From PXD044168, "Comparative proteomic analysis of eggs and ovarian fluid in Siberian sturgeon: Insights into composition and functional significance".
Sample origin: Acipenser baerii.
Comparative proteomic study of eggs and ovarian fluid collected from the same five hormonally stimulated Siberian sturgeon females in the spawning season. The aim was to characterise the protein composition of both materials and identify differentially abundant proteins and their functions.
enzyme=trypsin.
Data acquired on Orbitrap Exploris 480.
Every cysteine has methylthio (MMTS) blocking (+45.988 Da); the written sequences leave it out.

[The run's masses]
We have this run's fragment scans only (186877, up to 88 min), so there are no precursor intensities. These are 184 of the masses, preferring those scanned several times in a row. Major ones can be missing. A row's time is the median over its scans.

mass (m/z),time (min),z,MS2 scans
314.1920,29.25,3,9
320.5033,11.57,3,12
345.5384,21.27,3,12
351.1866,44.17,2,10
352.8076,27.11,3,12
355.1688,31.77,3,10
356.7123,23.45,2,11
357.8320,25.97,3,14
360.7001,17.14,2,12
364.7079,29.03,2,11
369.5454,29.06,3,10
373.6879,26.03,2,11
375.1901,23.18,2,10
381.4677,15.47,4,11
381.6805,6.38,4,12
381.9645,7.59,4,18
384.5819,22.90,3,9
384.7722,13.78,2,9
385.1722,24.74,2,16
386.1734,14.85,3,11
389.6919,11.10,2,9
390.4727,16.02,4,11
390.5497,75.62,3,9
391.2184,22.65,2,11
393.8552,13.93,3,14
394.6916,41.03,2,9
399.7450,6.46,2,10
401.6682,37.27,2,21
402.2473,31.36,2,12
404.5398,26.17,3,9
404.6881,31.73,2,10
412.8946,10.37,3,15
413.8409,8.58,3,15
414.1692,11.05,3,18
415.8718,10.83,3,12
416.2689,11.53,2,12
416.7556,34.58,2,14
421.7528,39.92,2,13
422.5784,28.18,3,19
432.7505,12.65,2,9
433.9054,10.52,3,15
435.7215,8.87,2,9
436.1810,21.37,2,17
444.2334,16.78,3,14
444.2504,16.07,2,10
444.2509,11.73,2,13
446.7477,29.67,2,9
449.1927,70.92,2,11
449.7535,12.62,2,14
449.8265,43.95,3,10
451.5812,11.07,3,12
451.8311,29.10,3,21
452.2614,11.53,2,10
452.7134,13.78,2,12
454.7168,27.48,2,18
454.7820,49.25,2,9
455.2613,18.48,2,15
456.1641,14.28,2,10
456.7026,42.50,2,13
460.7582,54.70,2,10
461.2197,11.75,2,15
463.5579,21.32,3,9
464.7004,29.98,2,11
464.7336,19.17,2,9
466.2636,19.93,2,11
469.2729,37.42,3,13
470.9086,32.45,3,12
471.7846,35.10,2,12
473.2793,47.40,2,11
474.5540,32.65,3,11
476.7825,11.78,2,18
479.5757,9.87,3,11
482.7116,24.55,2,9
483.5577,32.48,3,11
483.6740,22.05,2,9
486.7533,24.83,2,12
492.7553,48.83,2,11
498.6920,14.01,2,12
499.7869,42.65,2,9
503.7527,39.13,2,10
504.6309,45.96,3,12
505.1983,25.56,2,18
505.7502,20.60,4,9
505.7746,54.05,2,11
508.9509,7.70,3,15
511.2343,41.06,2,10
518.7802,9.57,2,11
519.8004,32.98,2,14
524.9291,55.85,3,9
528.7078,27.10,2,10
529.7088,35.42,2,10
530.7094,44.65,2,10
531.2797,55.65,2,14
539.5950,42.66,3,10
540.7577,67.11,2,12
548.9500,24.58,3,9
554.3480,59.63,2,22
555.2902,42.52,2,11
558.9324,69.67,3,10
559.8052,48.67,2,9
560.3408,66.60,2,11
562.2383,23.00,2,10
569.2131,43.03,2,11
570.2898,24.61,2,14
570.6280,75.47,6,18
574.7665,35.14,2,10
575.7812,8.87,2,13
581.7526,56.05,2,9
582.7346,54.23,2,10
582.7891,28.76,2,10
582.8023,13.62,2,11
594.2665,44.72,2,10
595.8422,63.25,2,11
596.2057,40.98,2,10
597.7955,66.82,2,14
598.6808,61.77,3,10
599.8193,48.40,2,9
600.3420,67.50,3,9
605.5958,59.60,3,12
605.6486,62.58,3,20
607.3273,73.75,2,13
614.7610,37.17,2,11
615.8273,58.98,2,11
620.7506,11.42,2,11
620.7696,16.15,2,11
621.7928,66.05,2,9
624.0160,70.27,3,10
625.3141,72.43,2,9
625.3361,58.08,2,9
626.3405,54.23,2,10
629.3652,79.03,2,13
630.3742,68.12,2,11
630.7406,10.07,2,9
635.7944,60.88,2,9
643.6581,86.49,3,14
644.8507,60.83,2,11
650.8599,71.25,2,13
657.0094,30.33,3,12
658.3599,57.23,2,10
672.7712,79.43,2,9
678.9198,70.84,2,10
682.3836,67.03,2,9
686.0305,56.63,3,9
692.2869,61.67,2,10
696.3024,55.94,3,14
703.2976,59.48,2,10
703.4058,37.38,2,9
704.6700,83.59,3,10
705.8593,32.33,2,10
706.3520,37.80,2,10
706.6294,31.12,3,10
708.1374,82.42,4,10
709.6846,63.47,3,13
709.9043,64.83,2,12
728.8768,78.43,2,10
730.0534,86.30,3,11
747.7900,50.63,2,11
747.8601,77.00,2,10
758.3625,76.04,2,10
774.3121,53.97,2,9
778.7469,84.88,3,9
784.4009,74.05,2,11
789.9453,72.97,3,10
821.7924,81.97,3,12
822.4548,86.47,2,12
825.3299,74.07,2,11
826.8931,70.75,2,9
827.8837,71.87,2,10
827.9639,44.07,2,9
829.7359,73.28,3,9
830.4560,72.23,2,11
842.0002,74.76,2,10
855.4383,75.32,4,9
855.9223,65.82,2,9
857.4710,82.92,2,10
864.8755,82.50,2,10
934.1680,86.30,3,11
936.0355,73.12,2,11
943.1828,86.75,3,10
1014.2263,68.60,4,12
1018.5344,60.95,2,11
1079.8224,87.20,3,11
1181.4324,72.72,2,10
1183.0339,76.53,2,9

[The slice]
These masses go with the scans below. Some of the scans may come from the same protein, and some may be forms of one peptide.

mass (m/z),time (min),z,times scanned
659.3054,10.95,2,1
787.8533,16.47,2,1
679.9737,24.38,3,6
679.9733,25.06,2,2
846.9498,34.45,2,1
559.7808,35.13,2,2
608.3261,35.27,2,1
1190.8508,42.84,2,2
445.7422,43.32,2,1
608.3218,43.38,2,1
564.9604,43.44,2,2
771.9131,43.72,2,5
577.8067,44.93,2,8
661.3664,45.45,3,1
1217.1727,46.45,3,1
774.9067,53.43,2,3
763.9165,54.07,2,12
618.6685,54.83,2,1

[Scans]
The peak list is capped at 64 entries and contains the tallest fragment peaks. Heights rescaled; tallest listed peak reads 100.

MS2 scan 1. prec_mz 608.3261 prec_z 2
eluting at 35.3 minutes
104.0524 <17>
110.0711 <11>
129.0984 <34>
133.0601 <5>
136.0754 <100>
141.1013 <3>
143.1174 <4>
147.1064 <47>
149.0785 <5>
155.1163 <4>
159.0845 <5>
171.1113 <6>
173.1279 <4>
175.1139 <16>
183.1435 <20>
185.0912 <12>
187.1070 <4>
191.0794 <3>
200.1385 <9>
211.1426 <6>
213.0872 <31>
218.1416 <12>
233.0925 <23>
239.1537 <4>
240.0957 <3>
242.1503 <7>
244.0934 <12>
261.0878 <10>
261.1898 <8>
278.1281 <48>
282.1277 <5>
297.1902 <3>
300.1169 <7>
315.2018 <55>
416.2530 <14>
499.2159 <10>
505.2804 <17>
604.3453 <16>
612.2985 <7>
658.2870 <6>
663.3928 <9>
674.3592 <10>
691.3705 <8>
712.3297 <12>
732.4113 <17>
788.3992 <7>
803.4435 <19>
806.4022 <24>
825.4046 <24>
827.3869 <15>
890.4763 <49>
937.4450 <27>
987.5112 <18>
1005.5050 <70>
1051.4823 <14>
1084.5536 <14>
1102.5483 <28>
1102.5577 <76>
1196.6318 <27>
Ranked matches:
* LPDSAQVNIMK	near certain
Peak annotations: {"505.2804": "y4", "604.3453": "y5", "732.4113": "y6", "803.4435": "y7", "890.4763": "y8", "1005.5050": "y9", "1102.5577": "y10", "211.1426": "b2", "612.2985": "b6", "825.4046": "b8", "1084.5536": "y10-H2O", "300.1169": "int PDS", "499.2159": "int PDSAQ", "104.0524": "M immonium"}

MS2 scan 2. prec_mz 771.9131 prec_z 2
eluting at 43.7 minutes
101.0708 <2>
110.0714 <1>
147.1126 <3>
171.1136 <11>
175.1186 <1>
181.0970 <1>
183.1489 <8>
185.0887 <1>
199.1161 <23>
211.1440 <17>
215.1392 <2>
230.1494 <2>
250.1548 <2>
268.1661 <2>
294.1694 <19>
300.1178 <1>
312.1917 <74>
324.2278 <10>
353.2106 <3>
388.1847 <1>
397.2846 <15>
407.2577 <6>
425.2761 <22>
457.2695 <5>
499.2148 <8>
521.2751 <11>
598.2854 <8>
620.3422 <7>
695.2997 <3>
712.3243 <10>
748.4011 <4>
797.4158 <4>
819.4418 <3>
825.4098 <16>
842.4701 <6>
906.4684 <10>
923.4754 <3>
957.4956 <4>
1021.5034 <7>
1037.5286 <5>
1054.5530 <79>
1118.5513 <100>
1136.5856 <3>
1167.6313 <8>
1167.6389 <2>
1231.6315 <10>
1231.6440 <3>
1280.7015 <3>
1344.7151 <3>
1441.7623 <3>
Ranked matches:
* TPLLPDSAQVNIM[Oxidation]K	toss-up
* TPILPDSAQVNIM[Oxidation]K	toss-up
Mass alone cannot separate the I and L versions.
Peak annotations under the best match: {"147.1126": "y1", "521.2751": "y4", "620.3422": "y5", "748.4011": "y6", "819.4418": "y7", "906.4684": "y8", "1021.5034": "y9", "1118.5513": "y10", "1231.6315": "y11", "1344.7151": "y12", "1441.7623": "y13", "312.1917": "b3", "425.2761": "b4", "923.4754": "b9", "1136.5856": "b11", "230.1494": "y2-CH4SO", "842.4701": "y8-CH4SO", "957.4956": "y9-CH4SO", "1054.5530": "y10-CH4SO", "1167.6313": "y11-CH4SO", "181.0970": "b2-H2O", "171.1136": "a2", "183.1489": "int PL-CO", "211.1440": "int PL", "300.1178": "int PDS", "324.2278": "int PLL", "499.2148": "int PDSAQ", "598.2854": "int PDSAQV", "101.0708": "Q immonium"}

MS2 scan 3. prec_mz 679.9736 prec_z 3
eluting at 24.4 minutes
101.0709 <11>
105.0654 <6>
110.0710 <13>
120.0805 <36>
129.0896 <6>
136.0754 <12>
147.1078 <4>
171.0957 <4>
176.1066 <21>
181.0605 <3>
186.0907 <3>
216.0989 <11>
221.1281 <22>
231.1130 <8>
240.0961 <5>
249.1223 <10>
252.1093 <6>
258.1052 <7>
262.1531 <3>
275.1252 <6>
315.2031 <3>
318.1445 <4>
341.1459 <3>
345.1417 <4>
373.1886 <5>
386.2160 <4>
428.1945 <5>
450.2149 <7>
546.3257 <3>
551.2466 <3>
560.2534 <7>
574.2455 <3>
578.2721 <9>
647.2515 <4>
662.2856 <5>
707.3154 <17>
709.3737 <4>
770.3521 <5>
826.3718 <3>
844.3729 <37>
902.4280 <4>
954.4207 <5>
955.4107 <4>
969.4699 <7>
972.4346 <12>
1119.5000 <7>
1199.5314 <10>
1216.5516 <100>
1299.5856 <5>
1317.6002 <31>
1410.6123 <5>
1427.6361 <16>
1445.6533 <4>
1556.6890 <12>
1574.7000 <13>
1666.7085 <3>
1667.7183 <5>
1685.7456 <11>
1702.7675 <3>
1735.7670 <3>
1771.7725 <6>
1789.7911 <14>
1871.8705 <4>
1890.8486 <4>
Ranked matches:
* FTSQEQTPFQHEQGMSR	near certain
Peak annotations: {"262.1531": "y2", "450.2149": "y4", "578.2721": "y5", "707.3154": "y6", "844.3729": "y7", "972.4346": "y8", "1119.5000": "y9", "560.2534": "y9^2+", "1216.5516": "y10", "1317.6002": "y11", "1445.6533": "y12", "1574.7000": "y13", "1702.7675": "y14", "1789.7911": "y15", "1890.8486": "y16", "249.1223": "b2", "954.4207": "y8-H2O", "955.4107": "y8-NH3", "551.2466": "y9-H2O^2+", "1199.5314": "y10-NH3", "1299.5856": "y11-H2O", "1427.6361": "y12-H2O", "1556.6890": "y13-H2O", "1685.7456": "y14-NH3", "1771.7725": "y15-H2O", "231.1130": "b2-H2O", "318.1445": "b3-H2O", "221.1281": "a2", "216.0989": "int SQ", "345.1417": "int SQE", "373.1886": "int PFQ", "101.0709": "Q immonium", "110.0710": "H immonium", "120.0805": "F immonium"}

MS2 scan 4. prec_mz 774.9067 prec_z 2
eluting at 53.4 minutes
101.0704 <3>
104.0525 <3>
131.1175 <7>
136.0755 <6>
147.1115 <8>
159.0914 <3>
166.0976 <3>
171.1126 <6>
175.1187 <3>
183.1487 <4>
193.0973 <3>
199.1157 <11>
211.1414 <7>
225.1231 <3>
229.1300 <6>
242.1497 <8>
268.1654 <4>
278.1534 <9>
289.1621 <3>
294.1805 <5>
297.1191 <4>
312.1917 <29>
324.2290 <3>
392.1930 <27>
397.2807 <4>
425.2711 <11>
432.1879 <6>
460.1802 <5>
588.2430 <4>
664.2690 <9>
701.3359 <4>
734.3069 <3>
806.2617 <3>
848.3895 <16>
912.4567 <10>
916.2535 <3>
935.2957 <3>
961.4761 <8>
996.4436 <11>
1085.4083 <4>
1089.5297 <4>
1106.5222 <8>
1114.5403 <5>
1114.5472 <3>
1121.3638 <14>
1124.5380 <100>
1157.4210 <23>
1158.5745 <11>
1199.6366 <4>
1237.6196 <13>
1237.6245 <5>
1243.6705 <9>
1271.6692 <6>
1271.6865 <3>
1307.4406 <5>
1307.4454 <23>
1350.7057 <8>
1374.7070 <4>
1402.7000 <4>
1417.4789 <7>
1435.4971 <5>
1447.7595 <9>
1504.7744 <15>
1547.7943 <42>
Ranked matches:
* TPLLPDSAQVNIMK and a sodium ion in place of a proton (+21.982 Da), position not fixed by the fragments	toss-up
* TPILPDSAQVNIMK, carrying a sodium ion in place of a proton (+21.982 Da) at an undetermined site	toss-up
Mass alone cannot separate the I and L versions.
Peak annotations under the best match: {"147.1115": "y1", "278.1534": "y2", "1124.5380": "y10", "1237.6245": "y11", "1350.7057": "y12", "1447.7595": "y13", "312.1917": "b3", "425.2711": "b4", "1158.5745": "b11", "1271.6692": "b12", "1402.7000": "b13", "1106.5222": "y10-H2O", "294.1805": "b3-H2O", "171.1126": "a2", "397.2807": "a4", "1243.6705": "a12", "1374.7070": "a13", "324.2290": "int PLL", "101.0704": "Q immonium", "104.0525": "M immonium"}

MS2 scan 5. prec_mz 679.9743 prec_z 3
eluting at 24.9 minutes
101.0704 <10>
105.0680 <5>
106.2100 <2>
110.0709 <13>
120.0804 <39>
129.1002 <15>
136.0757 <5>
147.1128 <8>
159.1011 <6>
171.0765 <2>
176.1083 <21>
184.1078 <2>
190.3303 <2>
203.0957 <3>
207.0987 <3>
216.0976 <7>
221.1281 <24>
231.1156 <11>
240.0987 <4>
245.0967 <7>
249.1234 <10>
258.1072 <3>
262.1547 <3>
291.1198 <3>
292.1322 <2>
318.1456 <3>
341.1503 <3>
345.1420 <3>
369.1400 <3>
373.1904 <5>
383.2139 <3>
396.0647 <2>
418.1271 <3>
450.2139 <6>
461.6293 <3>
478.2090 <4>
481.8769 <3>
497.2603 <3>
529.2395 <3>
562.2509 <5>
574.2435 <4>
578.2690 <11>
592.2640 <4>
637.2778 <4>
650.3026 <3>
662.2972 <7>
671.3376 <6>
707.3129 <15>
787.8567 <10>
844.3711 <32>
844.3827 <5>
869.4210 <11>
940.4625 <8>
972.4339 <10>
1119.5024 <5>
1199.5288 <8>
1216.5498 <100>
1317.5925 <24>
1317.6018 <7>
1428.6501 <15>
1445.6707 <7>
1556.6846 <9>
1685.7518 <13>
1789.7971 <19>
Same precursor as scan 3. Shared peaks include that scan's y6, y7, y8, y9, y10, y11, y12 and y15.
Ranked matches:
* FTSQEQTPFQHEQGMSR	near certain
Peak annotations: {"262.1547": "y2", "450.2139": "y4", "578.2690": "y5", "707.3129": "y6", "844.3711": "y7", "972.4339": "y8", "1119.5024": "y9", "1216.5498": "y10", "1317.6018": "y11", "1445.6707": "y12", "787.8567": "y13^2+", "1789.7971": "y15", "249.1234": "b2", "478.2090": "y8-NH3^2+", "1199.5288": "y10-NH3", "650.3026": "y11-H2O^2+", "1428.6501": "y12-NH3", "1556.6846": "y13-H2O", "1685.7518": "y14-NH3", "231.1156": "b2-H2O", "318.1456": "b3-H2O", "221.1281": "a2", "216.0976": "int SQ", "240.0987": "int QE-H2O", "258.1072": "int QE", "345.1420": "int SQE", "373.1904": "int PFQ", "101.0704": "Q immonium", "110.0709": "H immonium", "120.0804": "F immonium"}

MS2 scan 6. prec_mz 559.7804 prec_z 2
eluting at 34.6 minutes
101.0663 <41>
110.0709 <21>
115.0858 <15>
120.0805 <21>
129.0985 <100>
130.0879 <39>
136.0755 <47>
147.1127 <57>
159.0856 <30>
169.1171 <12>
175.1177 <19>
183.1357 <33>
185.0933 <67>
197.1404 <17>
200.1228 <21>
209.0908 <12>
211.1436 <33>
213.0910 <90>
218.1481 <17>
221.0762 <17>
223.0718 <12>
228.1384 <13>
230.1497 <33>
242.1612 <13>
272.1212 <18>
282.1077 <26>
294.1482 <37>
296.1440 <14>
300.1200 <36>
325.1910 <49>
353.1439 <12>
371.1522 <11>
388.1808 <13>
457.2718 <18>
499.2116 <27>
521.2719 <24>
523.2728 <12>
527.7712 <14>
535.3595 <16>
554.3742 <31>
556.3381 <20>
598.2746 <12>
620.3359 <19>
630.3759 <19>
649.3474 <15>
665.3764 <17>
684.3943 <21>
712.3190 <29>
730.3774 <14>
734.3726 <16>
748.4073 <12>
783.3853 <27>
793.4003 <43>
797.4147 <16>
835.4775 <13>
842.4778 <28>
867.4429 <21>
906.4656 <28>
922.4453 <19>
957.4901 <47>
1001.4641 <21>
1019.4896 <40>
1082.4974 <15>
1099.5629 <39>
Ranked matches:
* PDSAQVNIM[Oxidation]K	near certain
Peak annotations: {"147.1127": "y1", "294.1482": "y2", "521.2719": "y4", "620.3359": "y5", "748.4073": "y6", "906.4656": "y8", "213.0910": "b2", "300.1200": "b3", "371.1522": "b4", "499.2116": "b5", "598.2746": "b6", "712.3190": "b7", "130.0879": "y1-NH3", "230.1497": "y2-CH4SO", "457.2718": "y4-CH4SO", "556.3381": "y5-CH4SO", "957.4901": "y9-CH4SO", "282.1077": "b3-H2O", "353.1439": "b4-H2O", "185.0933": "a2", "272.1212": "a3"}

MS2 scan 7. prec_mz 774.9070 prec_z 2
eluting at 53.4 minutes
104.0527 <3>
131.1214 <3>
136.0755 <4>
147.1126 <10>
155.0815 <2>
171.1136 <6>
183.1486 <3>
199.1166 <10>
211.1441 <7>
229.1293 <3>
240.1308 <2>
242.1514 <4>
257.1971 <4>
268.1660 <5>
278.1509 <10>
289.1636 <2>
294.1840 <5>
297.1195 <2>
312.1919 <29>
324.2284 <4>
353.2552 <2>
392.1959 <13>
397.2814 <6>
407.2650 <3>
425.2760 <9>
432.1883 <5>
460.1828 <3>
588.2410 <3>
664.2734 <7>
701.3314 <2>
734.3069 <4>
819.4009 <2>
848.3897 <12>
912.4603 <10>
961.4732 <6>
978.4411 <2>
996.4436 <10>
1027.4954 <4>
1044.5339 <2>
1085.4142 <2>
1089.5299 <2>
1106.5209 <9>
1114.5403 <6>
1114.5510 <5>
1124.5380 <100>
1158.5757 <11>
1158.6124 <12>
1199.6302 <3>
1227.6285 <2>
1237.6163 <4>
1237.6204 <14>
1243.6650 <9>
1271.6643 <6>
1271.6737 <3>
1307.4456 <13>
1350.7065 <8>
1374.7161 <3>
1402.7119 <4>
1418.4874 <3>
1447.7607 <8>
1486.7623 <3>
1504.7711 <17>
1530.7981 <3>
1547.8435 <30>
Ranked matches:
* TPLLPDSAQVNIMK, carrying a sodium ion in place of a proton (+21.982 Da) at an undetermined site	toss-up
* TPILPDSAQVNIMK, carrying a sodium ion in place of a proton (+21.982 Da) at an undetermined site	toss-up
Mass alone cannot separate the I and L versions.
Peak annotations under the best match: {"147.1126": "y1", "278.1509": "y2", "1124.5380": "y10", "1237.6204": "y11", "1350.7065": "y12", "1447.7607": "y13", "312.1919": "b3", "425.2760": "b4", "1044.5339": "b10", "1158.5757": "b11", "1271.6643": "b12", "1402.7119": "b13", "1106.5209": "y10-H2O", "294.1840": "b3-H2O", "407.2650": "b4-H2O", "171.1136": "a2", "397.2814": "a4", "1243.6650": "a12", "183.1486": "int PL-CO", "211.1441": "int PL", "324.2284": "int PLL", "104.0527": "M immonium"}

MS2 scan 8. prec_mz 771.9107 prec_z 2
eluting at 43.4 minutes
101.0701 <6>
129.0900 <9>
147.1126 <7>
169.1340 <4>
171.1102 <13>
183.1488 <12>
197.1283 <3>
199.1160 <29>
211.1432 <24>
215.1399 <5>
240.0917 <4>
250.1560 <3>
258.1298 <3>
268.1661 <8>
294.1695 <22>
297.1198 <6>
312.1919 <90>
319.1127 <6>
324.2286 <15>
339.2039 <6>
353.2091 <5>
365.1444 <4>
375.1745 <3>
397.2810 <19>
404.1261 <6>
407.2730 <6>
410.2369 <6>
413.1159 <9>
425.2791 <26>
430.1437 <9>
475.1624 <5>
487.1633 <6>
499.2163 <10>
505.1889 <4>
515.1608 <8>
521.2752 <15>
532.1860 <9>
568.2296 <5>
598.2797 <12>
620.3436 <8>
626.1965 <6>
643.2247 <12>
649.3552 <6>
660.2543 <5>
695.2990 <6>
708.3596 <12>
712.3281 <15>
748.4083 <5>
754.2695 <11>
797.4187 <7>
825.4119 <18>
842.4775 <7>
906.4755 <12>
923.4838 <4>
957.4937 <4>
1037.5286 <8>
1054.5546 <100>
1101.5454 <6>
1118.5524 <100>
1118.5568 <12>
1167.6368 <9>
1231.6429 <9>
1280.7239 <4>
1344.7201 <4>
Ranked matches:
* TPLLPDSAQVNIM[Oxidation]K	toss-up
* TPILPDSAQVNIM[Oxidation]K	toss-up
Mass alone cannot separate the I and L versions.
Peak annotations under the best match: {"147.1126": "y1", "521.2752": "y4", "620.3436": "y5", "748.4083": "y6", "906.4755": "y8", "1118.5524": "y10", "1231.6429": "y11", "1344.7201": "y12", "312.1919": "b3", "425.2791": "b4", "923.4838": "b9", "842.4775": "y8-CH4SO", "1054.5546": "y10-CH4SO", "1167.6368": "y11-CH4SO", "1280.7239": "y12-CH4SO", "171.1102": "a2", "397.2810": "a4", "324.2286": "int PLL", "499.2163": "int PDSAQ", "598.2797": "int PDSAQV", "101.0701": "Q immonium"}

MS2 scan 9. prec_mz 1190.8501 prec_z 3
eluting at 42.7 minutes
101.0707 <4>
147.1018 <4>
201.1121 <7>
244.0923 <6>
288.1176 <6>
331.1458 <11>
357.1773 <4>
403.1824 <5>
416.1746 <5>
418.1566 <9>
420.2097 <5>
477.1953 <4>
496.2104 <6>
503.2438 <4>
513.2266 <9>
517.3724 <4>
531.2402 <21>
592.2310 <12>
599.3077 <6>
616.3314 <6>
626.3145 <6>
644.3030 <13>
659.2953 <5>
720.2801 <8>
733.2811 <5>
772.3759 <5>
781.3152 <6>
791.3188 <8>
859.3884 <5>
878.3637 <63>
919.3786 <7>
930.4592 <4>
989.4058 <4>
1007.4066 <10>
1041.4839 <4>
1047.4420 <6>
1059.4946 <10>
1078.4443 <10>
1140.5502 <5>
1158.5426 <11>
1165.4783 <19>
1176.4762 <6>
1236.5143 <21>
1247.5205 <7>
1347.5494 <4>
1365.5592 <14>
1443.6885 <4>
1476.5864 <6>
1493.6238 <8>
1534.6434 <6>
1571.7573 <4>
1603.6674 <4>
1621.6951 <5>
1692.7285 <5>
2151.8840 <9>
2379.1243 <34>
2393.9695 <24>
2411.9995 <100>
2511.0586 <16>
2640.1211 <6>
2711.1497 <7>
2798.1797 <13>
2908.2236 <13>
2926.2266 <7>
Ranked matches:
* LSSDQIQSAEVPYSEDQAQQEASAEPHNYCAK selected as M+1	near certain
Peak annotations: {"781.3152": "y6", "878.3637": "y7", "1007.4066": "y8", "1078.4443": "y9", "1165.4783": "y10", "1236.5143": "y11", "1365.5592": "y12", "1493.6238": "y13", "1621.6951": "y14", "1692.7285": "y15", "2151.8840": "y19", "2411.9995": "y21", "2511.0586": "y22", "2640.1211": "y23", "2711.1497": "y24", "2798.1797": "y25", "2926.2266": "y26", "403.1824": "b4", "531.2402": "b5", "772.3759": "b7", "930.4592": "b9", "1059.4946": "b10", "989.4058": "y8-H2O", "1347.5494": "y12-H2O", "1476.5864": "y13-NH3", "1603.6674": "y14-H2O", "2393.9695": "y21-H2O", "1247.5205": "y22-NH3^2+", "2908.2236": "y26-H2O", "513.2266": "b5-H2O", "626.3145": "b6-H2O", "1041.4839": "b10-H2O", "1140.5502": "b11-H2O", "503.2438": "a5", "244.0923": "int DQ", "288.1176": "int SAE", "357.1773": "int DQI", "418.1566": "int SSDQ", "477.1953": "int PYSE", "720.2801": "int PYSEDQ", "101.0707": "Q immonium"}

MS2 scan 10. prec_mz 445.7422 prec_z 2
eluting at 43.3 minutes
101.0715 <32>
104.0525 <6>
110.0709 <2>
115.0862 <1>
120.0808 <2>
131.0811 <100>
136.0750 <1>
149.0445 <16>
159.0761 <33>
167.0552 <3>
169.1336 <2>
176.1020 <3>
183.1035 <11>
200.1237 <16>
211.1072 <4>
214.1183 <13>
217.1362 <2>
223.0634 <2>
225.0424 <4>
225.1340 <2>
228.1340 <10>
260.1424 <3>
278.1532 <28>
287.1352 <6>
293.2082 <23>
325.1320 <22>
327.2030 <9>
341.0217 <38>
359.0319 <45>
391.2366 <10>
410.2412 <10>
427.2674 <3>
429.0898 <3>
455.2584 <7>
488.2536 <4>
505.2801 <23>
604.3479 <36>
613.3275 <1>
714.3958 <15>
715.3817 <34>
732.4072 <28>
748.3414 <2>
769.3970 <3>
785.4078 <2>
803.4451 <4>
Against scan 1, this peptide measures about 325.17 Da lighter. Shared peaks include that scan's y4, y5, y6 and y7. Moved by the same mass: that scan's b6 to 287.1352 (b3 here).
Ranked matches:
* SAQVNIMK	near certain
Peak annotations: {"278.1532": "y2", "391.2366": "y3", "505.2801": "y4", "604.3479": "y5", "732.4072": "y6", "803.4451": "y7", "159.0761": "b2", "287.1352": "b3", "613.3275": "b6", "260.1424": "y2-H2O", "488.2536": "y4-NH3", "715.3817": "y6-NH3", "131.0811": "a2", "214.1183": "int VN", "228.1340": "int QV", "327.2030": "int VNI", "455.2584": "int QVNI", "101.0715": "Q immonium", "104.0525": "M immonium"}

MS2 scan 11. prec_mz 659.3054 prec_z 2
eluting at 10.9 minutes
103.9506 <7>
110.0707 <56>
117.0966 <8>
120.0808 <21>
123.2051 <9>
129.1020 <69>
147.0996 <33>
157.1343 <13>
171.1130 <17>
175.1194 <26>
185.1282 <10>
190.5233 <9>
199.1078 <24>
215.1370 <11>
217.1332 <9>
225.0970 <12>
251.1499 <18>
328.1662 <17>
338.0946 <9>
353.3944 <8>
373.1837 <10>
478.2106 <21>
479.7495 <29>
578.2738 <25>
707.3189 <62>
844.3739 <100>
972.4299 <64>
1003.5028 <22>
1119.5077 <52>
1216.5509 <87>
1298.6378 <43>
Compared with scan 3, this peptide measures about 720.30 Da lighter. Recurring here: scan 3's y5, y6, y7, y8, y9 and y10.
Ranked matches:
* TPFQHEQGMSR	near certain
Peak annotations: {"175.1194": "y1", "578.2738": "y5", "707.3189": "y6", "844.3739": "y7", "972.4299": "y8", "1119.5077": "y9", "1216.5509": "y10", "199.1078": "b2", "478.2106": "y8-NH3^2+", "328.1662": "b3-H2O", "171.1130": "a2", "110.0707": "H immonium", "120.0808": "F immonium"}

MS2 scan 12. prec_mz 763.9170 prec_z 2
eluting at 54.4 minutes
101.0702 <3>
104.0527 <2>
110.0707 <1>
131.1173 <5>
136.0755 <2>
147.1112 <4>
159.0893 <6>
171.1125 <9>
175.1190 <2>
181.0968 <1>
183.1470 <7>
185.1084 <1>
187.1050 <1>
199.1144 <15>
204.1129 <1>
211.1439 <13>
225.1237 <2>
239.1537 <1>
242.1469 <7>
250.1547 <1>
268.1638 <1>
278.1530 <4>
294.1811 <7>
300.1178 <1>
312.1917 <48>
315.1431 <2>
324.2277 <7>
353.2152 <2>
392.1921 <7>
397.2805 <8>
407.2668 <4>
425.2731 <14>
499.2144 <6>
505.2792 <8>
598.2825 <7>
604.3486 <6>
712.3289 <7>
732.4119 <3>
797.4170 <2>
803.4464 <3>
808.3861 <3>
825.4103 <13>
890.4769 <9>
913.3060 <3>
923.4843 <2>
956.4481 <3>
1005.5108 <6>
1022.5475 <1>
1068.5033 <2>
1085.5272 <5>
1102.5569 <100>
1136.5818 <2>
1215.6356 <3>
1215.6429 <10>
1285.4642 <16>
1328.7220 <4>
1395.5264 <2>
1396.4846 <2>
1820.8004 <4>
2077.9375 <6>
Ranked matches:
* TPLLPDSAQVNIMK	toss-up
* TPILPDSAQVNIMK	toss-up
Mass alone cannot separate the I and L versions.
Peak annotations under the best match: {"147.1112": "y1", "278.1530": "y2", "505.2792": "y4", "604.3486": "y5", "732.4119": "y6", "803.4464": "y7", "890.4769": "y8", "1005.5108": "y9", "1102.5569": "y10", "1215.6429": "y11", "1328.7220": "y12", "312.1917": "b3", "425.2731": "b4", "923.4843": "b9", "1022.5475": "b10", "1136.5818": "b11", "1085.5272": "y10-NH3", "181.0968": "b2-H2O", "294.1811": "b3-H2O", "407.2668": "b4-H2O", "171.1125": "a2", "397.2805": "a4", "211.1439": "int PL", "300.1178": "int PDS", "324.2277": "int PLL", "499.2144": "int PDSAQ", "598.2825": "int PDSAQV", "101.0702": "Q immonium", "104.0527": "M immonium"}

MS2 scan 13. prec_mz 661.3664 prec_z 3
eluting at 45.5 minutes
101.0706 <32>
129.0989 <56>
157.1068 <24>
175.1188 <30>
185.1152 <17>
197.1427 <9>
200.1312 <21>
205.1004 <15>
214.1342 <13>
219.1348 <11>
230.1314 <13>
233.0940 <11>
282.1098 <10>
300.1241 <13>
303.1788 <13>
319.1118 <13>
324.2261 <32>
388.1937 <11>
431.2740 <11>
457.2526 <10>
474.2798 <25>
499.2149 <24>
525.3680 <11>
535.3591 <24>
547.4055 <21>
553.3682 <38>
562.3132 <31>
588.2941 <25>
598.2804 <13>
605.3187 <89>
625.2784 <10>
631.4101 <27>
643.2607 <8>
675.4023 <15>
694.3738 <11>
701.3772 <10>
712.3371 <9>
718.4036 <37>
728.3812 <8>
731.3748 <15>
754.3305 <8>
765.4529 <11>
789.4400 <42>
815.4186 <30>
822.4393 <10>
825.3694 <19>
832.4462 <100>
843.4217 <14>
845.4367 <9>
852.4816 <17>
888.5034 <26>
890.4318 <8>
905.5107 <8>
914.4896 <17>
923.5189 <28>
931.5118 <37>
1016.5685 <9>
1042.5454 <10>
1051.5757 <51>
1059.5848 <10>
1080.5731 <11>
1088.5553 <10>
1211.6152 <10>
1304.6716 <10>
Ranked matches:
* KTPLLPDSAQVNIMK[Carbamyl]QR	toss-up
* KTPILPDSAQVNIMK[Carbamyl]QR	toss-up
Mass alone cannot separate the I and L versions.
Peak annotations under the best match: {"175.1188": "y1", "303.1788": "y2", "474.2798": "y3", "605.3187": "y4", "718.4036": "y5", "832.4462": "y6", "931.5118": "y7", "1059.5848": "y8", "553.3682": "b5", "765.4529": "b7", "852.4816": "b8", "923.5189": "b9", "1051.5757": "b10", "157.1068": "y1-H2O", "457.2526": "y3-NH3", "588.2941": "y4-NH3", "701.3772": "y5-NH3", "815.4186": "y6-NH3", "914.4896": "y7-NH3", "1042.5454": "y8-NH3", "535.3591": "b5-H2O", "905.5107": "b9-H2O", "324.2261": "int PLL", "499.2149": "int PDSAQ", "598.2804": "int PDSAQV", "101.0706": "Q immonium"}

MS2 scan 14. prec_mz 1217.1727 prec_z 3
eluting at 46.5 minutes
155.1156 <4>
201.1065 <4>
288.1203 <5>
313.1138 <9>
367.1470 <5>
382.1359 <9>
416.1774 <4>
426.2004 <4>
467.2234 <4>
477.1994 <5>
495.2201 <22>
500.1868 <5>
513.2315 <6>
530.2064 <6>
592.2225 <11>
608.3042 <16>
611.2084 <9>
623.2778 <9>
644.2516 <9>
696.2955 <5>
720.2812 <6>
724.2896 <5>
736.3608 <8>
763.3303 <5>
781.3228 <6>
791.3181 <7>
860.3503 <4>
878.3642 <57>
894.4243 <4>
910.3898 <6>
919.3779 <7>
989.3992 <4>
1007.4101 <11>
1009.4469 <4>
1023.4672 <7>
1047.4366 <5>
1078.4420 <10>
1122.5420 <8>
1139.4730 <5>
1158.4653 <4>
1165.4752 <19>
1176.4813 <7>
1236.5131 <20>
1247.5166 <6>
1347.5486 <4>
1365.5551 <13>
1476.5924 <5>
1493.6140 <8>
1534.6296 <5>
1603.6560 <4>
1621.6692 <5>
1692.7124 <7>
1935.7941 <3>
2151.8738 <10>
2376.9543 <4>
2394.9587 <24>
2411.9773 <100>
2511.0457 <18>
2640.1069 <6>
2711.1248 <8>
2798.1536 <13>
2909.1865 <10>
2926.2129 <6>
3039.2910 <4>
Ranked matches:
* LSS[Phospho]DQIQSAEVPYSEDQAQQEASAEPHNYCAK	toss-up
* LS[Phospho]SDQIQSAEVPYSEDQAQQEASAEPHNYCAK	toss-up
The fragments leave the site open.
Peak annotations under the best match: {"367.1470": "y3", "530.2064": "y4", "644.2516": "y5", "781.3228": "y6", "878.3642": "y7", "1007.4101": "y8", "1078.4420": "y9", "1165.4752": "y10", "1236.5131": "y11", "1365.5551": "y12", "1493.6140": "y13", "1621.6692": "y14", "1692.7124": "y15", "1935.7941": "y17", "2151.8738": "y19", "2411.9773": "y21", "2511.0457": "y22", "2640.1069": "y23", "2711.1248": "y24", "2798.1536": "y25", "2926.2129": "y26", "3039.2910": "y27", "611.2084": "b5", "724.2896": "b6", "1139.4730": "b10", "989.3992": "y8-H2O", "1347.5486": "y12-H2O", "1476.5924": "y13-NH3", "1603.6560": "y14-H2O", "2394.9587": "y21-NH3", "1247.5166": "y22-NH3^2+", "2909.1865": "y26-NH3", "513.2315": "b5-H3PO4", "696.2955": "a6", "288.1203": "int SAE", "416.1774": "int QSAE", "477.1994": "int PYSE", "592.2225": "int PYSED", "720.2812": "int PYSEDQ"}

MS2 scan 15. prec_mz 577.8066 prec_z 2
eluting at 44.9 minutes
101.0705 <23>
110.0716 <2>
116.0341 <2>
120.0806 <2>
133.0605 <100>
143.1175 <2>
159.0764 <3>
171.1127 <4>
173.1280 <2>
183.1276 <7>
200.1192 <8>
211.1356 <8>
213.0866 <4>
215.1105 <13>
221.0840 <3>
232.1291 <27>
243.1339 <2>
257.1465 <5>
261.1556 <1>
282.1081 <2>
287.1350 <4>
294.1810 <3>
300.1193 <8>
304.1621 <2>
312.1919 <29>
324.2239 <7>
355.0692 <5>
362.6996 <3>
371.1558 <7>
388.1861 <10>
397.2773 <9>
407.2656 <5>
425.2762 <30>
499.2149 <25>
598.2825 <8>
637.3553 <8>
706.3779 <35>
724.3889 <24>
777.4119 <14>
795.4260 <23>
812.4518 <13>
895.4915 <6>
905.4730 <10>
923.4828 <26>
Ranked matches:
* TPLLPDSAQVN	toss-up
* TPILPDSAQVN	toss-up
Mass alone cannot separate the I and L versions.
Peak annotations under the best match: {"133.0605": "y1", "232.1291": "y2", "312.1919": "b3", "425.2762": "b4", "637.3553": "b6", "724.3889": "b7", "795.4260": "b8", "923.4828": "b9", "116.0341": "y1-NH3", "294.1810": "b3-H2O", "407.2656": "b4-H2O", "706.3779": "b7-H2O", "777.4119": "b8-H2O", "905.4730": "b9-H2O", "171.1127": "a2", "895.4915": "a9", "159.0764": "int SA", "213.0866": "int PD", "282.1081": "int PDS-H2O", "287.1350": "int SAQ", "300.1193": "int PDS", "371.1558": "int PDSA", "499.2149": "int PDSAQ", "598.2825": "int PDSAQV", "101.0705": "Q immonium"}

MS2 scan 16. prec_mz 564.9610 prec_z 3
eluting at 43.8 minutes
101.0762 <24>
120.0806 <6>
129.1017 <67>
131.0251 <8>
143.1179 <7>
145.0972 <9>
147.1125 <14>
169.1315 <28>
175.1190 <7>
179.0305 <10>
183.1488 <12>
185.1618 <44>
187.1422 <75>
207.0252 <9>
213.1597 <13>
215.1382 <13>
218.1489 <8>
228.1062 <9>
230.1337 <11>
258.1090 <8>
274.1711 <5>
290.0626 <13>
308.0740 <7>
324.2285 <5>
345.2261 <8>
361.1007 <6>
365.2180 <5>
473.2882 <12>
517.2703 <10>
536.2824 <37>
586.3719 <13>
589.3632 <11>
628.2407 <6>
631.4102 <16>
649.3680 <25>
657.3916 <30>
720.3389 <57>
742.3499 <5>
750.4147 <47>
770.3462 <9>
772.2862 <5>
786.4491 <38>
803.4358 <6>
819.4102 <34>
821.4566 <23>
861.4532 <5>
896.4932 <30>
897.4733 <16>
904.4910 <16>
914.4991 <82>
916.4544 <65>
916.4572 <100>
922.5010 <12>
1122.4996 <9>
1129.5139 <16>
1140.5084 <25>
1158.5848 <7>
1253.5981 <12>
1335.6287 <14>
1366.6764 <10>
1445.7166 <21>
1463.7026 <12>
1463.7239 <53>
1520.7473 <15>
Ranked matches:
* KTPLLPDSAQVNIMK and a calcium ion in place of two protons (+37.947 Da), position not fixed by the fragments	long shot
* KTPILPDSAQVNIMK and a calcium ion in place of two protons (+37.947 Da), position not fixed by the fragments	long shot
Mass alone cannot separate the I and L versions.
Peak annotations under the best match: {"147.1125": "y1", "803.4358": "y7", "1140.5084": "y10", "1253.5981": "y11", "1366.6764": "y12", "1463.7239": "y13", "129.1017": "y1-H2O", "1122.4996": "y10-H2O", "1445.7166": "y13-H2O"}

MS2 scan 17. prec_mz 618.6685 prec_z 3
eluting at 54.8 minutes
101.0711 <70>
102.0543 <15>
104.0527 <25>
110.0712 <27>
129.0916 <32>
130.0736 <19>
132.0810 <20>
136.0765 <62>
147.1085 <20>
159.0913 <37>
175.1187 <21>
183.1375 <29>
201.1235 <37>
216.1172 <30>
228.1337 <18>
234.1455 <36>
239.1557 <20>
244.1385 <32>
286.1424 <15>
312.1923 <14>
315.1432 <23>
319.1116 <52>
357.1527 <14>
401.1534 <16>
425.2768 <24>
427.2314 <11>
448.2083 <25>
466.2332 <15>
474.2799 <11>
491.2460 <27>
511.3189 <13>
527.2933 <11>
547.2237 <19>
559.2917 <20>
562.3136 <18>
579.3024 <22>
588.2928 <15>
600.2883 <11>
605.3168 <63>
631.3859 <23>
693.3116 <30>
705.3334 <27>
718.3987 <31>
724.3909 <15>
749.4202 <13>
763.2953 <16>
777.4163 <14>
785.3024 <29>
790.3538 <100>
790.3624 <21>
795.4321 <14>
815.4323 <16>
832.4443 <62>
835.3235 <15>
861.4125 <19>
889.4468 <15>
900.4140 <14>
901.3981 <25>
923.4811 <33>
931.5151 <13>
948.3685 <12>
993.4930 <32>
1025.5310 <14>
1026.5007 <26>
Ranked matches:
* TPLLPDSAQVNIMK[Carbamyl]QR	toss-up
* TPILPDSAQVNIMK[Carbamyl]QR	toss-up
Mass alone cannot separate the I and L versions.
Peak annotations under the best match: {"175.1187": "y1", "474.2799": "y3", "605.3168": "y4", "718.3987": "y5", "832.4443": "y6", "931.5151": "y7", "312.1923": "b3", "425.2768": "b4", "724.3909": "b7", "795.4321": "b8", "923.4811": "b9", "588.2928": "y4-NH3", "815.4323": "y6-NH3", "777.4163": "b8-H2O", "101.0711": "Q immonium", "104.0527": "M immonium"}

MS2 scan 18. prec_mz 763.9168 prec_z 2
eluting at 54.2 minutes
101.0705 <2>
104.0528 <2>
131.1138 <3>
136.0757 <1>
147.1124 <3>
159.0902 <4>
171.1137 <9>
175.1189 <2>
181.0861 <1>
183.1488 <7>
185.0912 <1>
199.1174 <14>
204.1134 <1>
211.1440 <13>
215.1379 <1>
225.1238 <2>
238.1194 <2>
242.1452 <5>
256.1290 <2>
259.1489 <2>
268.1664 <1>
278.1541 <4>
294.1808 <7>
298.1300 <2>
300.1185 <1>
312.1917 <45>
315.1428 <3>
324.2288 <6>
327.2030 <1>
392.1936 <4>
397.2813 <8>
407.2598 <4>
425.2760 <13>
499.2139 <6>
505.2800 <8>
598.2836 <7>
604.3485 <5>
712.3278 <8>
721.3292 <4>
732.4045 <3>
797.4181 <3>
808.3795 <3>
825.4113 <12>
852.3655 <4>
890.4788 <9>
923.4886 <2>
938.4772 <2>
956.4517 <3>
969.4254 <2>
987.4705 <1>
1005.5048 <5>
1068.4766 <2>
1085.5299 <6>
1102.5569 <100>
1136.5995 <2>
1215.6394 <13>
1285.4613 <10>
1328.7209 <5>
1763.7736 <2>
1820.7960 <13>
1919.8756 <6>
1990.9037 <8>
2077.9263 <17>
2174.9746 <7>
Ranked matches:
* TPLLPDSAQVNIMK	toss-up
* TPILPDSAQVNIMK	toss-up
Mass alone cannot separate the I and L versions.
Peak annotations under the best match: {"147.1124": "y1", "278.1541": "y2", "505.2800": "y4", "604.3485": "y5", "732.4045": "y6", "890.4788": "y8", "1005.5048": "y9", "1102.5569": "y10", "1215.6394": "y11", "1328.7209": "y12", "312.1917": "b3", "425.2760": "b4", "923.4886": "b9", "1136.5995": "b11", "1085.5299": "y10-NH3", "294.1808": "b3-H2O", "407.2598": "b4-H2O", "171.1137": "a2", "397.2813": "a4", "183.1488": "int PL-CO", "211.1440": "int PL", "300.1185": "int PDS", "324.2288": "int PLL", "327.2030": "int VNI", "499.2139": "int PDSAQ", "598.2836": "int PDSAQV", "101.0705": "Q immonium", "104.0528": "M immonium"}

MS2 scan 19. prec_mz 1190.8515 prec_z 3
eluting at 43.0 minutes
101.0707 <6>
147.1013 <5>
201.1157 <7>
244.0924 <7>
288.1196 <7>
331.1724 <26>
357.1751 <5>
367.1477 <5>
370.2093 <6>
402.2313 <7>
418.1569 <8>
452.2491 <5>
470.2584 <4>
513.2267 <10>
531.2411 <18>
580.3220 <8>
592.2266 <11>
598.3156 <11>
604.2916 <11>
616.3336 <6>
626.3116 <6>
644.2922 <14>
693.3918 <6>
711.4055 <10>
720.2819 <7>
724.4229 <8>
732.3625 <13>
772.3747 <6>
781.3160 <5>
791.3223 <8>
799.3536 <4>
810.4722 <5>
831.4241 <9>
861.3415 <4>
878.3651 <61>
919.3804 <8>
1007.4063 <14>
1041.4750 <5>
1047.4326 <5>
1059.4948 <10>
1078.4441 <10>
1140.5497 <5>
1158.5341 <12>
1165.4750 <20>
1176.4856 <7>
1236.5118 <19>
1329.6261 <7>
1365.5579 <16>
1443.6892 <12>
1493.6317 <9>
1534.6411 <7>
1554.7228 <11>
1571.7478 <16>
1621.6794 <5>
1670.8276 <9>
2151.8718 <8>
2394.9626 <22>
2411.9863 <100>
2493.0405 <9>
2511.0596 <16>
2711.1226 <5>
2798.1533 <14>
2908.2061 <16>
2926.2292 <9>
Ranked matches:
* LSSDQIQSAEVPYSEDQAQQEASAEPHNYCAK selected as M+1	near certain
Peak annotations: {"367.1477": "y3", "781.3160": "y6", "878.3651": "y7", "1007.4063": "y8", "1078.4441": "y9", "1165.4750": "y10", "1236.5118": "y11", "1365.5579": "y12", "1621.6794": "y14", "2151.8718": "y19", "2411.9863": "y21", "2511.0596": "y22", "2711.1226": "y24", "2798.1533": "y25", "2926.2292": "y26", "531.2411": "b5", "1059.4948": "b10", "861.3415": "y7-NH3", "2394.9626": "y21-NH3", "2493.0405": "y22-H2O", "2908.2061": "y26-H2O", "513.2267": "b5-H2O", "626.3116": "b6-H2O", "1041.4750": "b10-H2O", "1140.5497": "b11-H2O", "244.0924": "int DQ", "288.1196": "int SAE", "357.1751": "int DQI", "370.2093": "int QIQ", "418.1569": "int SSDQ", "592.2266": "int PYSED", "720.2819": "int PYSEDQ", "101.0707": "Q immonium"}

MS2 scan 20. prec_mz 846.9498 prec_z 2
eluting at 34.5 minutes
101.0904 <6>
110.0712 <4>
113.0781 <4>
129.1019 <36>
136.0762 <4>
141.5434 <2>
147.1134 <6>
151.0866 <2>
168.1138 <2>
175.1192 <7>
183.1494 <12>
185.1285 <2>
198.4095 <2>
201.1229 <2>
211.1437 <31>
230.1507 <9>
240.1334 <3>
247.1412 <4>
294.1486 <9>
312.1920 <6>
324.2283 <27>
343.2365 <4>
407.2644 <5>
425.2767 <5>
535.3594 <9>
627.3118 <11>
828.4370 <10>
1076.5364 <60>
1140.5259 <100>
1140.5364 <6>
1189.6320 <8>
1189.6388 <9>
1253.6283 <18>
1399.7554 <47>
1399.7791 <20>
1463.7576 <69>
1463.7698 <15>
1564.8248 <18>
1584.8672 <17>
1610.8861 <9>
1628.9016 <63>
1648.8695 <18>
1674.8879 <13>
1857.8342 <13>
Ranked matches:
* KTPLLPDSAQVNIM[Oxidation]K and a sodium ion in place of a proton (+21.982 Da), position not fixed by the fragments	long shot
* KTPILPDSAQVNIM[Oxidation]K with a sodium ion in place of a proton (+21.982 Da); the site is not settled	long shot
Mass alone cannot separate the I and L versions.
Peak annotations under the best match: {"147.1134": "y1", "294.1486": "y2", "1140.5364": "y10", "1253.6283": "y11", "627.3118": "y11^2+", "1463.7576": "y13", "230.1507": "b2", "1399.7554": "b13", "129.1019": "y1-H2O", "343.2365": "y3-CH4SO", "1076.5364": "y10-CH4SO", "535.3594": "b5-H2O", "312.1920": "int TPL", "324.2283": "int PLL", "425.2767": "int TPLL"}

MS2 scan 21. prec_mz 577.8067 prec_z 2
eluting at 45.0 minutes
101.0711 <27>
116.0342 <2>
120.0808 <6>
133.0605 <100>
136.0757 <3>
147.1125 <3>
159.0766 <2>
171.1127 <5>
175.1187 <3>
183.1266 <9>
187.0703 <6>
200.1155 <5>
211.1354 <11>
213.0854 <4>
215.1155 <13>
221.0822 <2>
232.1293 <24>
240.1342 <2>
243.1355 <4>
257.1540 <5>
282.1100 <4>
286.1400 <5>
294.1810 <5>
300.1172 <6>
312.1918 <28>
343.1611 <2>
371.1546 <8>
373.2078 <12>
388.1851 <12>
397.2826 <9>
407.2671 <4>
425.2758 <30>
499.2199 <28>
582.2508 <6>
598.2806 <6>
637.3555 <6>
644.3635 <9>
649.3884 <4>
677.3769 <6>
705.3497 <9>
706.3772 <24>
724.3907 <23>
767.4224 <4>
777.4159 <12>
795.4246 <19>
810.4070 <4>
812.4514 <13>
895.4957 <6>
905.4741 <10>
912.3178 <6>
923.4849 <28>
Ranked matches:
* TPLLPDSAQVN	toss-up
* TPILPDSAQVN	toss-up
Mass alone cannot separate the I and L versions.
Peak annotations under the best match: {"133.0605": "y1", "232.1293": "y2", "312.1918": "b3", "425.2758": "b4", "637.3555": "b6", "724.3907": "b7", "795.4246": "b8", "923.4849": "b9", "116.0342": "y1-NH3", "343.1611": "y3-NH3", "294.1810": "b3-H2O", "407.2671": "b4-H2O", "706.3772": "b7-H2O", "777.4159": "b8-H2O", "905.4741": "b9-H2O", "171.1127": "a2", "397.2826": "a4", "159.0766": "int SA", "213.0854": "int PD", "282.1100": "int PDS-H2O", "300.1172": "int PDS", "371.1546": "int PDSA", "598.2806": "int PDSAQV", "101.0711": "Q immonium"}

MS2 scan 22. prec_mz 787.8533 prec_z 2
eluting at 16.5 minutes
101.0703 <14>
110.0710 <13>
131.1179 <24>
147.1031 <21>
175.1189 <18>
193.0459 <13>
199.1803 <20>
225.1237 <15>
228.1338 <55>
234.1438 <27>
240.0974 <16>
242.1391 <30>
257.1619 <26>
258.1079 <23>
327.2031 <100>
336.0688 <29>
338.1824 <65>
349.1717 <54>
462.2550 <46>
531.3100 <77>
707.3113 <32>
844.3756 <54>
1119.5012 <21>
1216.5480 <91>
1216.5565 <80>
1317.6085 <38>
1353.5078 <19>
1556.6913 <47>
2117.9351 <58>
Against scan 11, this peptide measures about 257.10 Da heavier. Recurring here: that scan's y1, y6, y7, y9 and y10.
Ranked matches:
* EQTPFQHEQGMSR	near certain
Peak annotations: {"175.1189": "y1", "707.3113": "y6", "844.3756": "y7", "1119.5012": "y9", "1216.5565": "y10", "1317.6085": "y11", "258.1079": "b2", "240.0974": "b2-H2O", "101.0703": "Q immonium", "110.0710": "H immonium"}

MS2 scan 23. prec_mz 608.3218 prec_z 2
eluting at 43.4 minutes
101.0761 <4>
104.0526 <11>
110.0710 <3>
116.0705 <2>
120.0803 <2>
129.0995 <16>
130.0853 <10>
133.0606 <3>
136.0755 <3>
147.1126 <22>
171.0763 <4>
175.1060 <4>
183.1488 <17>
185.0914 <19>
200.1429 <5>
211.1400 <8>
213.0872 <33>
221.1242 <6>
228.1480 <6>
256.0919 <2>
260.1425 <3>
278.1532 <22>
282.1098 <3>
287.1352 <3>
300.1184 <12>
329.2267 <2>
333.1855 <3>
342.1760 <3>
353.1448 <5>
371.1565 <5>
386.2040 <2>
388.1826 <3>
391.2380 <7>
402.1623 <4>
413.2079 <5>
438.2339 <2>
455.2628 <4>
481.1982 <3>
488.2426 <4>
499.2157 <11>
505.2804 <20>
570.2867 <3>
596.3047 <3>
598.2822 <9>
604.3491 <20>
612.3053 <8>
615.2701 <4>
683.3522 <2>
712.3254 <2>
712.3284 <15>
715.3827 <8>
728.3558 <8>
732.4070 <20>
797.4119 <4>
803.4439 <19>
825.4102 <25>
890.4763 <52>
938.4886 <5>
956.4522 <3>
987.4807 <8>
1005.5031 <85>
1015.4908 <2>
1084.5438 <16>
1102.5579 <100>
Same precursor as scan 1, but 8 min later. Recurring here: that scan's b8, y4, y5, y6, y7, y8, y9 and y10.
Ranked matches:
* LPDSAQVNIMK	near certain
Peak annotations: {"147.1126": "y1", "278.1532": "y2", "391.2380": "y3", "505.2804": "y4", "604.3491": "y5", "732.4070": "y6", "803.4439": "y7", "890.4763": "y8", "1005.5031": "y9", "1102.5579": "y10", "825.4102": "b8", "938.4886": "b9", "130.0853": "y1-NH3", "260.1425": "y2-H2O", "715.3827": "y6-NH3", "1084.5438": "y10-H2O", "183.1488": "a2", "797.4119": "a8", "185.0914": "int PD-CO", "213.0872": "int PD", "282.1098": "int PDS-H2O", "287.1352": "int SAQ", "300.1184": "int PDS", "342.1760": "int QVN", "371.1565": "int PDSA", "386.2040": "int SAQV", "402.1623": "int DSAQ", "455.2628": "int QVNI", "499.2157": "int PDSAQ", "598.2822": "int PDSAQV", "104.0526": "M immonium"}

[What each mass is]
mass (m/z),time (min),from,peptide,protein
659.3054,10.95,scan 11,TPFQHEQGMSR,Vitellogenin-like (A0AAD8G1Q3)
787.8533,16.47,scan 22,EQTPFQHEQGMSR,Vitellogenin-like (A0AAD8G1Q3)
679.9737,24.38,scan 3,FTSQEQTPFQHEQGMSR,Vitellogenin-like (A0AAD8G1Q3)
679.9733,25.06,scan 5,FTSQEQTPFQHEQGMSR,Vitellogenin-like (A0AAD8G1Q3)
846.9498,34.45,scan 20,KTPLLPDSAQVNIM[Oxidation]K with a sodium ion in place of a proton (+21.982 Da); the site is not settled (only a guess),"Vitellogenin-like (A0AAD8G1Q3), if the peptide is right"
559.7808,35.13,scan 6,PDSAQVNIM[Oxidation]K,Vitellogenin-like (A0AAD8G1Q3)
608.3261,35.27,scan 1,LPDSAQVNIMK,Vitellogenin-like (A0AAD8G1Q3)
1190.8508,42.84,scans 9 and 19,LSSDQIQSAEVPYSEDQAQQEASAEPHNYCAK selected as M+1,Vitellogenin-like (A0AAD8G1Q3)
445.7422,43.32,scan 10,SAQVNIMK,Vitellogenin-like (A0AAD8G1Q3)
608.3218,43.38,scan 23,LPDSAQVNIMK,Vitellogenin-like (A0AAD8G1Q3)
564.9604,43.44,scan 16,"KTPLLPDSAQVNIMK plus a calcium ion in place of two protons (+37.947 Da), site not determined (only a guess)","Vitellogenin-like (A0AAD8G1Q3), if the peptide is right"
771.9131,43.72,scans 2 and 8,TPLLPDSAQVNIM[Oxidation]K (I or L uncertain),Vitellogenin-like (A0AAD8G1Q3)
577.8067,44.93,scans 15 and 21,TPLLPDSAQVN (I or L uncertain),Vitellogenin-like (A0AAD8G1Q3)
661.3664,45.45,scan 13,KTPLLPDSAQVNIMK[Carbamyl]QR (I or L uncertain),Vitellogenin-like (A0AAD8G1Q3)
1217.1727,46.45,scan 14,LSS[Phospho]DQIQSAEVPYSEDQAQQEASAEPHNYCAK (site uncertain),Vitellogenin-like (A0AAD8G1Q3)
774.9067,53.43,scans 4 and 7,"TPLLPDSAQVNIMK, carrying a sodium ion in place of a proton (+21.982 Da) at an undetermined site (I or L uncertain)",Vitellogenin-like (A0AAD8G1Q3)
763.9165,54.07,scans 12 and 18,TPLLPDSAQVNIMK (I or L uncertain),Vitellogenin-like (A0AAD8G1Q3)
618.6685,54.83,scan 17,TPLLPDSAQVNIMK[Carbamyl]QR (I or L uncertain),Vitellogenin-like (A0AAD8G1Q3)

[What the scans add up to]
- Scans 1, 2, 3, 4, 5, 6, 7, 8, 9, 10, 11, 12, 13, 14, 15, 17, 18, 19, 21, 22 and 23: 11 peptides of Vitellogenin-like (AOXY_G13922, A0AAD8G1Q3, Acipenser oxyrinchus). These scans cover residues 925-990 of its 1749 residues. Scans 16 and 20 may belong here too.